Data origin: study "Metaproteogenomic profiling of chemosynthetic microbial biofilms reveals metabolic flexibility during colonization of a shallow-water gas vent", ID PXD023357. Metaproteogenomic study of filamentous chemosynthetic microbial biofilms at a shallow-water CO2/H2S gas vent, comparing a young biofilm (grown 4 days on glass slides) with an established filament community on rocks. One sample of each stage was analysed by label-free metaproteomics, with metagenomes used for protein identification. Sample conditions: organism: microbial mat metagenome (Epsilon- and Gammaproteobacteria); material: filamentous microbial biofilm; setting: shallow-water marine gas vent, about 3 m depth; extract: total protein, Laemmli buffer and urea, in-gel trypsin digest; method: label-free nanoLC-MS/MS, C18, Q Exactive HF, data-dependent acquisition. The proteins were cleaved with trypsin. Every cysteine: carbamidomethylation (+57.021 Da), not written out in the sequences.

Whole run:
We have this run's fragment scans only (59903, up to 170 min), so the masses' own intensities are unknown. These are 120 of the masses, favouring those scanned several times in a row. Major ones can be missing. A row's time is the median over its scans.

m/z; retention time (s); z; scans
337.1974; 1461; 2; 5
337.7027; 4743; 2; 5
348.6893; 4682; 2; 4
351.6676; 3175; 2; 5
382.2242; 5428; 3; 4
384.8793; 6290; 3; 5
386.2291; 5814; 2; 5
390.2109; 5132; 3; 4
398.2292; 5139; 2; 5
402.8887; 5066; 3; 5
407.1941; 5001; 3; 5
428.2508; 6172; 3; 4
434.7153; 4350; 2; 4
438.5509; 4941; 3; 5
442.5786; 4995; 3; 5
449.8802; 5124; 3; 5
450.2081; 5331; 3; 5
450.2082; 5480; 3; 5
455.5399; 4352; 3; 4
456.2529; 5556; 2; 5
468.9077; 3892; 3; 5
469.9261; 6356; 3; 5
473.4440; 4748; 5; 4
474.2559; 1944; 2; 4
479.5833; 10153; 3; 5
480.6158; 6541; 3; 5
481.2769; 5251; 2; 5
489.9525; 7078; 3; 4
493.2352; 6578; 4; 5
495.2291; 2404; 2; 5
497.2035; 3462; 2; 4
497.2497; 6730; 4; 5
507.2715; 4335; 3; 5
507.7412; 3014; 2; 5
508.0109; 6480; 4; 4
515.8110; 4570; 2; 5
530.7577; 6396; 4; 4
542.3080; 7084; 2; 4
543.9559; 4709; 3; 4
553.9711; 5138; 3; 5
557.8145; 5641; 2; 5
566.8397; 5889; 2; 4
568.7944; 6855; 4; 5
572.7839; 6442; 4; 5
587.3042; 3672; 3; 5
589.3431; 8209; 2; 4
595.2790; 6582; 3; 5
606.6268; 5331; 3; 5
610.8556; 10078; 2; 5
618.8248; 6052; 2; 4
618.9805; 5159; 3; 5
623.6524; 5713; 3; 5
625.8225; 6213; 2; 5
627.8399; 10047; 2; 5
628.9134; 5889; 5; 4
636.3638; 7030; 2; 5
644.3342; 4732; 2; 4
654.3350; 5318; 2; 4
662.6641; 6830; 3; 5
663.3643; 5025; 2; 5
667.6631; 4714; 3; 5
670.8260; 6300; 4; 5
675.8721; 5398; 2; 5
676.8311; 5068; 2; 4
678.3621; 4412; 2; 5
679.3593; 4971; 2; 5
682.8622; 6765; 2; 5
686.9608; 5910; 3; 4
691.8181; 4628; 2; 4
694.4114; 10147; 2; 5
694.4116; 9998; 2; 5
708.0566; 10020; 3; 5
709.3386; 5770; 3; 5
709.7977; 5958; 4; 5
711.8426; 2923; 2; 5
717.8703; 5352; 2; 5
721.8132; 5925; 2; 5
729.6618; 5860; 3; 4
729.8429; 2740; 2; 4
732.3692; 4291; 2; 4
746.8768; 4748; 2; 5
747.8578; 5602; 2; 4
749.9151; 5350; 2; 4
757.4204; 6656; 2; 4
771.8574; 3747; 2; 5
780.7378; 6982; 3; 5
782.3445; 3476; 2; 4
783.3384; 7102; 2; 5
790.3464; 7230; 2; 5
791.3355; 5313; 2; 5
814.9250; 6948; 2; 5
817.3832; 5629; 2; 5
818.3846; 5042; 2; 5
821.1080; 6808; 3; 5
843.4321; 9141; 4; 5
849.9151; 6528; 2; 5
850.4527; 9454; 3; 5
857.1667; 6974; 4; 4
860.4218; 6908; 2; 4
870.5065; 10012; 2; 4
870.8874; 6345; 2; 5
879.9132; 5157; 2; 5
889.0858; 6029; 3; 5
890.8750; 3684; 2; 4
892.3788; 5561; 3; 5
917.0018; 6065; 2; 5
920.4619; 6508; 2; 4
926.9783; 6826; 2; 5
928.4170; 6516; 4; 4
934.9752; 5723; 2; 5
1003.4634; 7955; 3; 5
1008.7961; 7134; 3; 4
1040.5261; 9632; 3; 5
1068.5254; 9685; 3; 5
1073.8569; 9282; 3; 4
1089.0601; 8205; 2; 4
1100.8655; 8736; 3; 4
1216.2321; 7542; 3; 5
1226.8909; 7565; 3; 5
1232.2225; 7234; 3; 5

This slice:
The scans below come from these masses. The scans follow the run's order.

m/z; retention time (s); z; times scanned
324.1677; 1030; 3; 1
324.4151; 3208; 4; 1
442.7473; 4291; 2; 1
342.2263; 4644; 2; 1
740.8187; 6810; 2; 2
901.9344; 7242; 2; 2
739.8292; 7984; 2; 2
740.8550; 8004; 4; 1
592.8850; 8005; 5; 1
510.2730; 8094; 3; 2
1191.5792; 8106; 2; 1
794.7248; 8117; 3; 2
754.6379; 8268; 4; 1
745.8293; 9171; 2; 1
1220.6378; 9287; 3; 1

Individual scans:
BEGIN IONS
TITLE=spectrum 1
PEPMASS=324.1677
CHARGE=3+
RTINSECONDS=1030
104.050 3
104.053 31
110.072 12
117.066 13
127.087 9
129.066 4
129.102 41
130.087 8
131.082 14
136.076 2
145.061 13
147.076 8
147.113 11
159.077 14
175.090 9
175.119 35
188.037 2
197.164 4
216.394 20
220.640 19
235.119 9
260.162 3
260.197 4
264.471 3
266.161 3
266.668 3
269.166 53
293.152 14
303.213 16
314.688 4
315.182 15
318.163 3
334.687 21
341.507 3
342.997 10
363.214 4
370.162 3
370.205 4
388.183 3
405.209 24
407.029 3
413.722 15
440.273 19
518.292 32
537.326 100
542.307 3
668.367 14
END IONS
Best match: GSSAMPHKR
Confidence: 99%
Assignments: 104.053 = immonium M | 110.072 = immonium H | 117.066 = a2 | 131.082 = int(SA-CO) | 145.061 = b2 | 159.077 = int(SA) | 175.119 = y1 | 220.640 = y3²⁺ | 235.119 = int(PH) | 266.161 = int(HK) | 269.166 = y4²⁺ | 303.213 = y2 | 318.163 = p-H2O³⁺ | 334.687 = y5²⁺ | 363.214 = int(PHK) | 370.205 = y6²⁺ | 405.209 = y7-NH3²⁺ | 413.722 = y7²⁺ | 440.273 = y3 | 537.326 = y4 | 668.367 = y5

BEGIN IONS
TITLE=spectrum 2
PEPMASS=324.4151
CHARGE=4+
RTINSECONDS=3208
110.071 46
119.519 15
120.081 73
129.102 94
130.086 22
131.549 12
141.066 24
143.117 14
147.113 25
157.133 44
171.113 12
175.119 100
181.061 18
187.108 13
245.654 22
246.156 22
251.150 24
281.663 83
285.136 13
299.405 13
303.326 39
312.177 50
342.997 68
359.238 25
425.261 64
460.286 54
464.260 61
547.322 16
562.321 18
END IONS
Best match: unidentified

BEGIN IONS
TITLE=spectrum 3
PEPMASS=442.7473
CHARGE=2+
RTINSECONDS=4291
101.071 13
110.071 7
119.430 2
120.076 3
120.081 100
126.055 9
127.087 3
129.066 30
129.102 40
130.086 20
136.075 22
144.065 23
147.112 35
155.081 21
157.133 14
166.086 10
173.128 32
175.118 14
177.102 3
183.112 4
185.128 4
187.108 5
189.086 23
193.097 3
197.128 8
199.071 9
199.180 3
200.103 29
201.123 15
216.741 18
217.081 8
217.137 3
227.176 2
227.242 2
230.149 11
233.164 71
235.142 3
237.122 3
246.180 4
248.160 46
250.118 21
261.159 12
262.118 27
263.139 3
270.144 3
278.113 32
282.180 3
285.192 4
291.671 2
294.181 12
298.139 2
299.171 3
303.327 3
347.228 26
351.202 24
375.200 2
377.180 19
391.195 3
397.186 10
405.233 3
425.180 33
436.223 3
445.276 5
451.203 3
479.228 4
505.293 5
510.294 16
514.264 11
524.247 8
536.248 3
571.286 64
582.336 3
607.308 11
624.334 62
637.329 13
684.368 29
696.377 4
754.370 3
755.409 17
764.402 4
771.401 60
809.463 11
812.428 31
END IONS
Best match: LFNYVTK
Confidence: 95%
Assignments: 120.081 = immonium F | 129.102 = y1-H2O | 130.086 = y1-NH3 | 136.075 = immonium Y | 147.112 = y1 | 230.149 = y2-H2O | 233.164 = a2 | 248.160 = y2 | 261.159 = b2 | 347.228 = y3 | 375.200 = b3 | 377.180 = int(NYV) | 425.180 = int(FNY) | 510.294 = y4 | 524.247 = int(FNYV) | 607.308 = y5-NH3 | 624.334 = y5 | 637.329 = b5 | 754.370 = y6-NH3 | 771.401 = y6

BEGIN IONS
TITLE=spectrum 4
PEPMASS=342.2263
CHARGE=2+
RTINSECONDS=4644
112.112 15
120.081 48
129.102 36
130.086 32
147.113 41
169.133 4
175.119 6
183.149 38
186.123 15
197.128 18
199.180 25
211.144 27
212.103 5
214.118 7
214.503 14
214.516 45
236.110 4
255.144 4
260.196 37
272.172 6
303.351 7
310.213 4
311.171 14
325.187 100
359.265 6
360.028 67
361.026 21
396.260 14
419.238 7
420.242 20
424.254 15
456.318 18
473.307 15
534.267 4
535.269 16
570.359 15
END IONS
Best match: LPGGVIK
Confidence: 25%
Not ruled out: IPGGVLK (confidence 25%); LPGGVLK (confidence 25%); anything else (confidence 25%)
Mass alone cannot separate the I and L versions.
Assignments for the first candidate: 129.102 = y1-H2O | 130.086 = y1-NH3 | 147.113 = y1 | 183.149 = a2 | 211.144 = b2 | 212.103 = int(PGG) | 214.118 = int(GGV) | 260.196 = y2 | 311.171 = int(PGGV) | 325.187 = b4 | 359.265 = y3 | 396.260 = a5 | 424.254 = b5 | 473.307 = y5 | 570.359 = y6

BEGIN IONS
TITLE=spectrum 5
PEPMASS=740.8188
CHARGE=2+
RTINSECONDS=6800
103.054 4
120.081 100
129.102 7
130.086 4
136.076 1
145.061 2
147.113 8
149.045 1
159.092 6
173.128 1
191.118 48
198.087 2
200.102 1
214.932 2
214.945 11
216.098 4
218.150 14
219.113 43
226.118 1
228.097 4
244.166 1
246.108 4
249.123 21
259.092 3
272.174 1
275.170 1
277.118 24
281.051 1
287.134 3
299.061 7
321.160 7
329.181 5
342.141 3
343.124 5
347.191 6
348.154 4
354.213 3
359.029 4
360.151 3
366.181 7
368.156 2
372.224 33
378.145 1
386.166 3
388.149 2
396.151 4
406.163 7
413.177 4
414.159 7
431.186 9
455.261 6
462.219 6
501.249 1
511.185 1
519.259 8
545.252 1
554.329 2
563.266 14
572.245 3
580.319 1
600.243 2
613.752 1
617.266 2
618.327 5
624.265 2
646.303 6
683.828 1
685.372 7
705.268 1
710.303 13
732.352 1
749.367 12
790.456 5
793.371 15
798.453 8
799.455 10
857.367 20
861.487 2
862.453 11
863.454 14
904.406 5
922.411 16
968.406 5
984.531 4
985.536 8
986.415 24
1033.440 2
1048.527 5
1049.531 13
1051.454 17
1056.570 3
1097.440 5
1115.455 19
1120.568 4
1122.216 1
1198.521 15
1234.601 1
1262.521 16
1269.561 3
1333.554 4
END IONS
Best match: FAFEEFM[Oxidation]TDEAK
Confidence: 99%
Assignments: 120.081 = immonium F | 129.102 = y1-H2O | 130.086 = y1-NH3 | 147.113 = y1 | 191.118 = a2 | 218.150 = y2 | 219.113 = b2 | 249.123 = int(FE-CO) | 259.092 = int(EE) | 277.118 = int(FE) | 329.181 = y3-H2O | 347.191 = y3 | 348.154 = int(AFE) | 366.181 = b3 | 388.149 = int(FEE-H2O) | 406.163 = int(FEE) | 462.219 = y4 | 511.185 = int(FM[Oxidation]TD) | 545.252 = y5-H2O | 563.266 = y5 | 624.265 = b5 | 646.303 = y6-CH4SO | 710.303 = y6 | 793.371 = y7-CH4SO | 857.367 = y7 | 922.411 = y8-CH4SO | 968.406 = y8-H2O | 986.415 = y8 | 1051.454 = y9-CH4SO | 1097.440 = y9-H2O | 1115.455 = y9 | 1198.521 = y10-CH4SO | 1262.521 = y10 | 1269.561 = y11-CH4SO | 1333.554 = y11

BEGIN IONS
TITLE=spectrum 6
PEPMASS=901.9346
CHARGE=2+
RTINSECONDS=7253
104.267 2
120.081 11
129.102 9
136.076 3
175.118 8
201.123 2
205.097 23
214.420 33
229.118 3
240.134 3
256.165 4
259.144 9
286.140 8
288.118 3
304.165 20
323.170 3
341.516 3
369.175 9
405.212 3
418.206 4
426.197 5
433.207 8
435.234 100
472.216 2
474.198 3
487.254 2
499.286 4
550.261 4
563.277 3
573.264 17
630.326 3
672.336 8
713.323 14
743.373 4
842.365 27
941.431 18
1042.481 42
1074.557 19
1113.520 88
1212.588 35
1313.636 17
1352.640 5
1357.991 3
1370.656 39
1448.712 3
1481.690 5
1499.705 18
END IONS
Best match: FGVEGTVATVEYDPYR
Confidence: 99%
Assignments: 120.081 = immonium F | 136.076 = immonium Y | 175.118 = y1 | 201.123 = int(TV) | 205.097 = b2 | 229.118 = int(VE) | 286.140 = int(GVE) | 288.118 = int(EGT) | 304.165 = b3 | 405.212 = a4 | 418.206 = y3-NH3 | 433.207 = b4 | 435.234 = y3 | 472.216 = b5-H2O | 550.261 = y4 | 573.264 = b6-H2O | 672.336 = b7-H2O | 713.323 = y5 | 743.373 = b8-H2O | 842.365 = y6 | 941.431 = y7 | 1042.481 = y8 | 1113.520 = y9 | 1212.588 = y10 | 1313.636 = y11 | 1352.640 = y12-H2O | 1370.656 = y12 | 1481.690 = y13-H2O | 1499.705 = y13

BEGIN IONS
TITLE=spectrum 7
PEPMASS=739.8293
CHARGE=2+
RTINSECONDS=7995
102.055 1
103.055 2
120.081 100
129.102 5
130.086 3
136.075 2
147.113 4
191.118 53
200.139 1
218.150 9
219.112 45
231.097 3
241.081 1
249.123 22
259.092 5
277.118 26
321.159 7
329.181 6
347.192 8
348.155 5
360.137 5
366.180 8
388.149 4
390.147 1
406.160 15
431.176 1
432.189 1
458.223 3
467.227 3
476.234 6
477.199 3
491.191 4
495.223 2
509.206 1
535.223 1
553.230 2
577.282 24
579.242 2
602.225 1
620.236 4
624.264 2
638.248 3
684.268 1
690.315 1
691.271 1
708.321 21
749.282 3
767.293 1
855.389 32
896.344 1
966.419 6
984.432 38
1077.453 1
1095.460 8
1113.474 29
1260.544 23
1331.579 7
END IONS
Best match: unassigned

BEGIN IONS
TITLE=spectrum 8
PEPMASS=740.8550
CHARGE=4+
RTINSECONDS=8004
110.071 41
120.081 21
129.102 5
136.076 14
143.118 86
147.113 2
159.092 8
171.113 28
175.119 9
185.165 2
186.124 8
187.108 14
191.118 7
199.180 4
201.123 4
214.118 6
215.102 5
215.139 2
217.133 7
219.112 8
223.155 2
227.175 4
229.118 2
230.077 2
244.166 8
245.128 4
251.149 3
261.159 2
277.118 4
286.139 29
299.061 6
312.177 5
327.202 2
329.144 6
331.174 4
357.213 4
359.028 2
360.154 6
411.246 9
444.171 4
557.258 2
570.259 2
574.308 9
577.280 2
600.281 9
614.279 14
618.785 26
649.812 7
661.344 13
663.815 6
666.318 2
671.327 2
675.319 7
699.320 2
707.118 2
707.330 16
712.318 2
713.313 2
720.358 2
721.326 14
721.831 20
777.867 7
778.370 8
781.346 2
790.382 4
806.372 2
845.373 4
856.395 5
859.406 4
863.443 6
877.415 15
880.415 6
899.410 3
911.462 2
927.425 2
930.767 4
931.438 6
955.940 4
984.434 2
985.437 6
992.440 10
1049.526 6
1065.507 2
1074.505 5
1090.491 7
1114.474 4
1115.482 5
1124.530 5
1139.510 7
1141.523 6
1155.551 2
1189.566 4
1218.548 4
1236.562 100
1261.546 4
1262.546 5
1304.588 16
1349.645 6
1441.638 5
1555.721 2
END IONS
Best match: GLDVNDVTHVFNYHIPFDSESYVHR
Confidence: 99%
Assignments: 110.071 = immonium H | 120.081 = immonium F | 136.076 = immonium Y | 143.118 = a2 | 171.113 = b2 | 175.119 = y1 | 186.124 = int(VN-CO) | 187.108 = int(DV-CO) | 201.123 = int(VT) | 214.118 = int(VN) | 215.102 = int(DV) | 217.133 = int(PF-CO) | 223.155 = int(HI-CO) | 229.118 = int(LD) | 230.077 = int(ND) | 245.128 = int(PF) | 251.149 = int(HI) | 286.139 = b3 | 312.177 = y2 | 329.144 = int(DVN) | 331.174 = y5²⁺ | 360.154 = int(PFD) | 411.246 = y3 | 444.171 = int(DVND) | 570.259 = y9²⁺ | 574.308 = y4 | 614.279 = b6 | 618.785 = y10²⁺ | 661.344 = y5 | 666.318 = y11-H2O²⁺ | 790.382 = y6 | 806.372 = b14²⁺ | 859.406 = y21³⁺ | 877.415 = y7 | 930.767 = y23³⁺ | 955.940 = y15²⁺ | 992.440 = y8 | 1124.530 = y18²⁺ | 1139.510 = y9 | 1141.523 = b20-H2O²⁺ | 1218.548 = y10-H2O | 1236.562 = y10 | 1349.645 = y11

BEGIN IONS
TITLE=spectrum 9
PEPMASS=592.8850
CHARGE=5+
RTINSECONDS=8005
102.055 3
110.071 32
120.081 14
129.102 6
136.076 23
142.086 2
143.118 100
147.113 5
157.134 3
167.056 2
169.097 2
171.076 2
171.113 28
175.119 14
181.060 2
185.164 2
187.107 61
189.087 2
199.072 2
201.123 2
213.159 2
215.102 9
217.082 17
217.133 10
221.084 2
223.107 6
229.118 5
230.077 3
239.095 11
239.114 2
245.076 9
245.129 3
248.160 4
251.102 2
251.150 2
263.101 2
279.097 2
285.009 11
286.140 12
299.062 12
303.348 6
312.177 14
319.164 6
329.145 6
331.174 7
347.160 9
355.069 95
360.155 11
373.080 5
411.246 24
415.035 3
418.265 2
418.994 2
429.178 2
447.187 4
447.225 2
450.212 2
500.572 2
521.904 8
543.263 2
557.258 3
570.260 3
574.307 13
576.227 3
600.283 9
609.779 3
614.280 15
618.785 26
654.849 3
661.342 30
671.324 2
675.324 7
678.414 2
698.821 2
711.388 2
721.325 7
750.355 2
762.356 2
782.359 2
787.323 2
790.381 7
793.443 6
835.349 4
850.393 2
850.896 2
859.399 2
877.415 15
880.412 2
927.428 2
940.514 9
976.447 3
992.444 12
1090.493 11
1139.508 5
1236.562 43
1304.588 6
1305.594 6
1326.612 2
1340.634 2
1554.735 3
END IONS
The same neutral mass as scan 8, at another charge and at about the same time. Recurring here: that scan's y6, y7, y8, y9, y9²⁺, y10, y10²⁺ and y21³⁺.
Best match: GLDVNDVTHVFNYHIPFDSESYVHR
Confidence: 99%
Assignments: 102.055 = immonium E | 110.071 = immonium H | 120.081 = immonium F | 136.076 = immonium Y | 143.118 = a2 | 171.113 = b2 | 175.119 = y1 | 187.107 = int(DV-CO) | 189.087 = int(SE-CO) | 199.072 = int(SE-H2O) | 201.123 = int(VT) | 215.102 = int(DV) | 217.082 = int(SE) | 217.133 = int(PF-CO) | 223.107 = int(SY-CO) | 229.118 = int(LD) | 230.077 = int(ND) | 239.114 = int(TH) | 245.129 = int(PF) | 251.102 = int(SY) | 251.150 = int(HI) | 263.101 = int(FD) | 286.140 = b3 | 312.177 = y2 | 329.145 = int(DVN) | 331.174 = y5²⁺ | 360.155 = int(PFD) | 411.246 = y3 | 447.187 = int(PFDS) | 570.260 = y9²⁺ | 574.307 = y4 | 576.227 = int(PFDSE) | 609.779 = y10-H2O²⁺ | 614.280 = b6 | 618.785 = y10²⁺ | 661.342 = y5 | 675.324 = y11²⁺ | 790.381 = y6 | 859.399 = y21³⁺ | 877.415 = y7 | 992.444 = y8 | 1139.508 = y9 | 1236.562 = y10

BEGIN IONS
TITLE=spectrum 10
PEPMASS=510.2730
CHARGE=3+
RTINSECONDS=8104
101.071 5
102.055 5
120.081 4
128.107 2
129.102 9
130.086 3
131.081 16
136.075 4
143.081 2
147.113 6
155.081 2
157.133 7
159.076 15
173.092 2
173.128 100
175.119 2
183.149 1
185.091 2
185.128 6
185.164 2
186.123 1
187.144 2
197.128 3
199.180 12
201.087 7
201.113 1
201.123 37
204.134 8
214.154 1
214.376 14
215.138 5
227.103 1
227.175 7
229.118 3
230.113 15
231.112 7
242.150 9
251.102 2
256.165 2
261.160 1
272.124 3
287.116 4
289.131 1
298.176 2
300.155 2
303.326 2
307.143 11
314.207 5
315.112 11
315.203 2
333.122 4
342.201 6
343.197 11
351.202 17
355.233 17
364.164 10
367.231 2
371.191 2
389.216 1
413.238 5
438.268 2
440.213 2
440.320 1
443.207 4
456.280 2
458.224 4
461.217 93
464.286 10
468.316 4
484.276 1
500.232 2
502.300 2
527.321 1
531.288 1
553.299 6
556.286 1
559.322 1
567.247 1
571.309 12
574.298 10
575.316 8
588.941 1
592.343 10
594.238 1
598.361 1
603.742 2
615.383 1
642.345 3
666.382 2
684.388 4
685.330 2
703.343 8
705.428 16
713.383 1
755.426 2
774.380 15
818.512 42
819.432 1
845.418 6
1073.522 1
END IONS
Best match: SAAILDLAAEIPGCK
Confidence: 99%
Assignments: 102.055 = immonium E | 129.102 = y1-H2O | 130.086 = y1-NH3 | 131.081 = a2 | 147.113 = y1 | 159.076 = b2 | 230.113 = b3 | 231.112 = y4²⁺ | 256.165 = int(AAI) | 272.124 = int(AAE) | 289.131 = y2-H2O | 300.155 = int(DLA) | 307.143 = y2 | 315.112 = int(PGC) | 315.203 = a4 | 342.201 = int(ILD) | 343.197 = b4 | 364.164 = y3 | 371.191 = int(DLAA) | 413.238 = int(AILD) | 438.268 = b5-H2O | 443.207 = y4-H2O | 456.280 = b5 | 461.217 = y4 | 553.299 = b6-H2O | 571.309 = b6 | 574.298 = y5 | 666.382 = b7-H2O | 684.388 = b7 | 685.330 = y6-H2O | 703.343 = y6 | 755.426 = b8 | 774.380 = y7 | 845.418 = y8 | 1073.522 = y10

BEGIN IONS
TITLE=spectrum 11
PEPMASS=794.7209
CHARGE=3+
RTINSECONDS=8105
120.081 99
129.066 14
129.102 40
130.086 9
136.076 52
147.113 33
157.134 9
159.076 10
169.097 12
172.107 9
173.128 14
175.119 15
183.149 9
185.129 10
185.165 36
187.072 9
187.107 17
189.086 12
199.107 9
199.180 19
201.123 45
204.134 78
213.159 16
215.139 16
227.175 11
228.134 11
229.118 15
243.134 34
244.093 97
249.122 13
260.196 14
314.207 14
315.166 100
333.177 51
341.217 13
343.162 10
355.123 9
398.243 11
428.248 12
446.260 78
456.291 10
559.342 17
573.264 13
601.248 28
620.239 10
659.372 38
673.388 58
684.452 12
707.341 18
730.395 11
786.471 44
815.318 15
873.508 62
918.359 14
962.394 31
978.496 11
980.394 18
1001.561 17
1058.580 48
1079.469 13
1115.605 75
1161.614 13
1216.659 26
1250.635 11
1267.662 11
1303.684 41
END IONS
Best match: AGDVEEMTFVSTGGGASLNLIEGK
Confidence: 55%
Not ruled out: AGDVEEMTFVSTGGGASLNLLEGK (confidence 45%)
Mass alone cannot separate the I and L versions.
Assignments for the first candidate: 120.081 = immonium F | 129.066 = b2 | 129.102 = y1-H2O | 130.086 = y1-NH3 | 147.113 = y1 | 159.076 = int(TG) | 173.128 = int(SL-CO) | 187.072 = int(EG) | 187.107 = y2-NH3 | 189.086 = int(ST) | 199.180 = int(LI-CO) | 201.123 = int(SL) | 204.134 = y2 | 215.139 = int(IE-CO) | 227.175 = int(LI) | 228.134 = int(LN) | 229.118 = int(VE) | 243.134 = int(IE) | 244.093 = b3 | 249.122 = int(TF) | 315.166 = y3-H2O | 333.177 = y3 | 341.217 = int(LNL) | 343.162 = b4 | 428.248 = y4-H2O | 446.260 = y4 | 559.342 = y5 | 601.248 = b6 | 673.388 = y6 | 786.471 = y7 | 815.318 = b8-H2O | 873.508 = y8 | 962.394 = b9-H2O | 980.394 = b9 | 1001.561 = y10 | 1058.580 = y11 | 1079.469 = b10 | 1115.605 = y12 | 1216.659 = y13 | 1303.684 = y14

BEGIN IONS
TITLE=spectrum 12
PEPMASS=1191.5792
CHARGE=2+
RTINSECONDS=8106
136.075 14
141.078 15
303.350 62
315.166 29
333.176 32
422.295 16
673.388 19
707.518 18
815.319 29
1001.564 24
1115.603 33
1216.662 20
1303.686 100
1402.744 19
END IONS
Best match: AGDVEEMTFVSTGGGASLNLIEGK
Confidence: 50%
Not ruled out: AGDVEEMTFVSTGGGASLNLLEGK (confidence 40%)
Mass alone cannot separate the I and L versions.
Assignments for the first candidate: 315.166 = y3-H2O | 333.176 = y3 | 673.388 = y6 | 815.319 = b8-H2O | 1001.564 = y10 | 1115.603 = y12 | 1216.662 = y13 | 1303.686 = y14 | 1402.744 = y15

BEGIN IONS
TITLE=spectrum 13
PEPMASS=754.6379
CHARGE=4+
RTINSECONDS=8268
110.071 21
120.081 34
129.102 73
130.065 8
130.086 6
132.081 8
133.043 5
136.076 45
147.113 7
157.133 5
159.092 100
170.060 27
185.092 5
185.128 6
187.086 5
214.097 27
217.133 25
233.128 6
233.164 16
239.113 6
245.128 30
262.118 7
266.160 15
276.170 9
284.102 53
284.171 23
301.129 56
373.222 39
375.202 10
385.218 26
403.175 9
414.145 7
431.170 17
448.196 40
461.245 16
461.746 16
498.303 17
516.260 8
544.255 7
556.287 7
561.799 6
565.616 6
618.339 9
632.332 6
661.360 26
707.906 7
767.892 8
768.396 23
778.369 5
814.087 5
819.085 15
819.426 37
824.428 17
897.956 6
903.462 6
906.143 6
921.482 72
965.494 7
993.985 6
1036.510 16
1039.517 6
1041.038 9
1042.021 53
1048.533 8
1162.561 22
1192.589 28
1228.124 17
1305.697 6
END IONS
Best match: WNFLPFKPGLVGGHCIGVDPYYLTHK
Confidence: 99%
Assignments: 110.071 = immonium H | 120.081 = immonium F | 129.102 = y1-H2O | 130.086 = y1-NH3 | 133.043 = immonium C(cam) | 136.076 = immonium Y | 147.113 = y1 | 159.092 = immonium W | 217.133 = int(PF-CO) | 239.113 = int(TH) | 245.128 = int(PF) | 262.118 = int(NF) | 266.160 = y2-H2O | 276.170 = int(FK) | 284.102 = b2-NH3 | 284.171 = y2 | 301.129 = b2 | 373.222 = int(PFK) | 375.202 = int(NFL) | 385.218 = y3 | 431.170 = b3-NH3 | 448.196 = b3 | 461.245 = y7²⁺ | 461.746 = y7²⁺ isotope | 498.303 = y4 | 544.255 = b4-NH3 | 661.360 = y5 | 819.085 = y22³⁺ | 819.426 = y22³⁺ isotope | 824.428 = y6 | 903.462 = y7-H2O | 921.482 = y7 | 1036.510 = y8 | 1039.517 = b19-NH3²⁺ | 1042.021 = y19²⁺ | 1192.589 = y10 | 1228.124 = y22²⁺

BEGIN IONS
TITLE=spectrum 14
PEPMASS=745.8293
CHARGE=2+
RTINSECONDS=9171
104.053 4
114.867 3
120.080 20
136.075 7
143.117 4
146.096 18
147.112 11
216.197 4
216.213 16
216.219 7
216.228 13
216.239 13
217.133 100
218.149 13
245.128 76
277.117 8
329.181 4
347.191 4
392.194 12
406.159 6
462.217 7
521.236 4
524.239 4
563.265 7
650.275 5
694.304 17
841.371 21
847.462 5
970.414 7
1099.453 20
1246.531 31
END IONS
Relative to scan 5, this peptide measures about 10.02 Da heavier. The peaks in common include that scan's y1, y2, y3, y4 and y5.
Best match: [Delta:H(2)C(2)]-FAFEEFMTDEAK
Confidence: 90%
Assignments: 104.053 = immonium M | 120.080 = immonium F | 146.096 = a1 | 147.112 = y1 | 217.133 = a2 | 218.149 = y2 | 245.128 = b2 | 277.117 = int(FE) | 329.181 = y3-H2O | 347.191 = y3 | 392.194 = b3 | 406.159 = int(FEE) | 462.217 = y4 | 521.236 = b4 | 563.265 = y5 | 650.275 = b5 | 694.304 = y6 | 841.371 = y7 | 970.414 = y8 | 1099.453 = y9 | 1246.531 = y10

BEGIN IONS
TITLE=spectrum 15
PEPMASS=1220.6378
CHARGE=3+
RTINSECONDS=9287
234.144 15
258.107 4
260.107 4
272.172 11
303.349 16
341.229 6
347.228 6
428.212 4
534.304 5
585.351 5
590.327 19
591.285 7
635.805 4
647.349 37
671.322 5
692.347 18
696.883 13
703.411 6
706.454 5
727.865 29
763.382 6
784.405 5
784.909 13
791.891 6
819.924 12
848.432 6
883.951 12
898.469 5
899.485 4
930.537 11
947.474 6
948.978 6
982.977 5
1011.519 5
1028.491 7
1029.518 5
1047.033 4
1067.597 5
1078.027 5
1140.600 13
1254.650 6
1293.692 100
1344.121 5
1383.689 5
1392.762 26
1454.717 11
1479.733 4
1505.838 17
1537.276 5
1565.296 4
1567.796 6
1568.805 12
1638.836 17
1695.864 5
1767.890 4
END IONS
Best match: IADFTLFFFIFVFSPSLPLAQSQLPDLDPQDK picked at isotope +3
Confidence: 20%
Not ruled out: TLDHVRAFEAAENIADWLPLTANPPTPAWPAFK (confidence 10%); anything else (confidence 70%)
More than one peptide fits the precursor and some of the fragments.
Assignments for the first candidate: 692.347 = y12²⁺ | 727.865 = y13²⁺ | 784.405 = y14²⁺ | 784.909 = y14²⁺ isotope | 1383.689 = y12 | 1454.717 = y13 | 1567.796 = y14 | 1568.805 = y14 isotope | 1695.864 = b14

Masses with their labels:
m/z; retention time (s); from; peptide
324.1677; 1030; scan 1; GSSAMPHKR
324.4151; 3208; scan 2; no label
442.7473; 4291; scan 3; LFNYVTK
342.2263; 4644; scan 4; LPGGVIK (only a guess)
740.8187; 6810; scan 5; FAFEEFM[Oxidation]TDEAK
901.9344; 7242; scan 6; FGVEGTVATVEYDPYR
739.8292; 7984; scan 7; no label
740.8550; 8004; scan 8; GLDVNDVTHVFNYHIPFDSESYVHR
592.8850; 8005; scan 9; GLDVNDVTHVFNYHIPFDSESYVHR
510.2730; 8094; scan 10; SAAILDLAAEIPGCK
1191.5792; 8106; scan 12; AGDVEEMTFVSTGGGASLNLIEGK (I or L uncertain)
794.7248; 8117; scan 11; AGDVEEMTFVSTGGGASLNLIEGK (I or L uncertain)
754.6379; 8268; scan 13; WNFLPFKPGLVGGHCIGVDPYYLTHK
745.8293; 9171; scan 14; [Delta:H(2)C(2)]-FAFEEFMTDEAK
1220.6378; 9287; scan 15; IADFTLFFFIFVFSPSLPLAQSQLPDLDPQDK picked at isotope +3 (only a guess)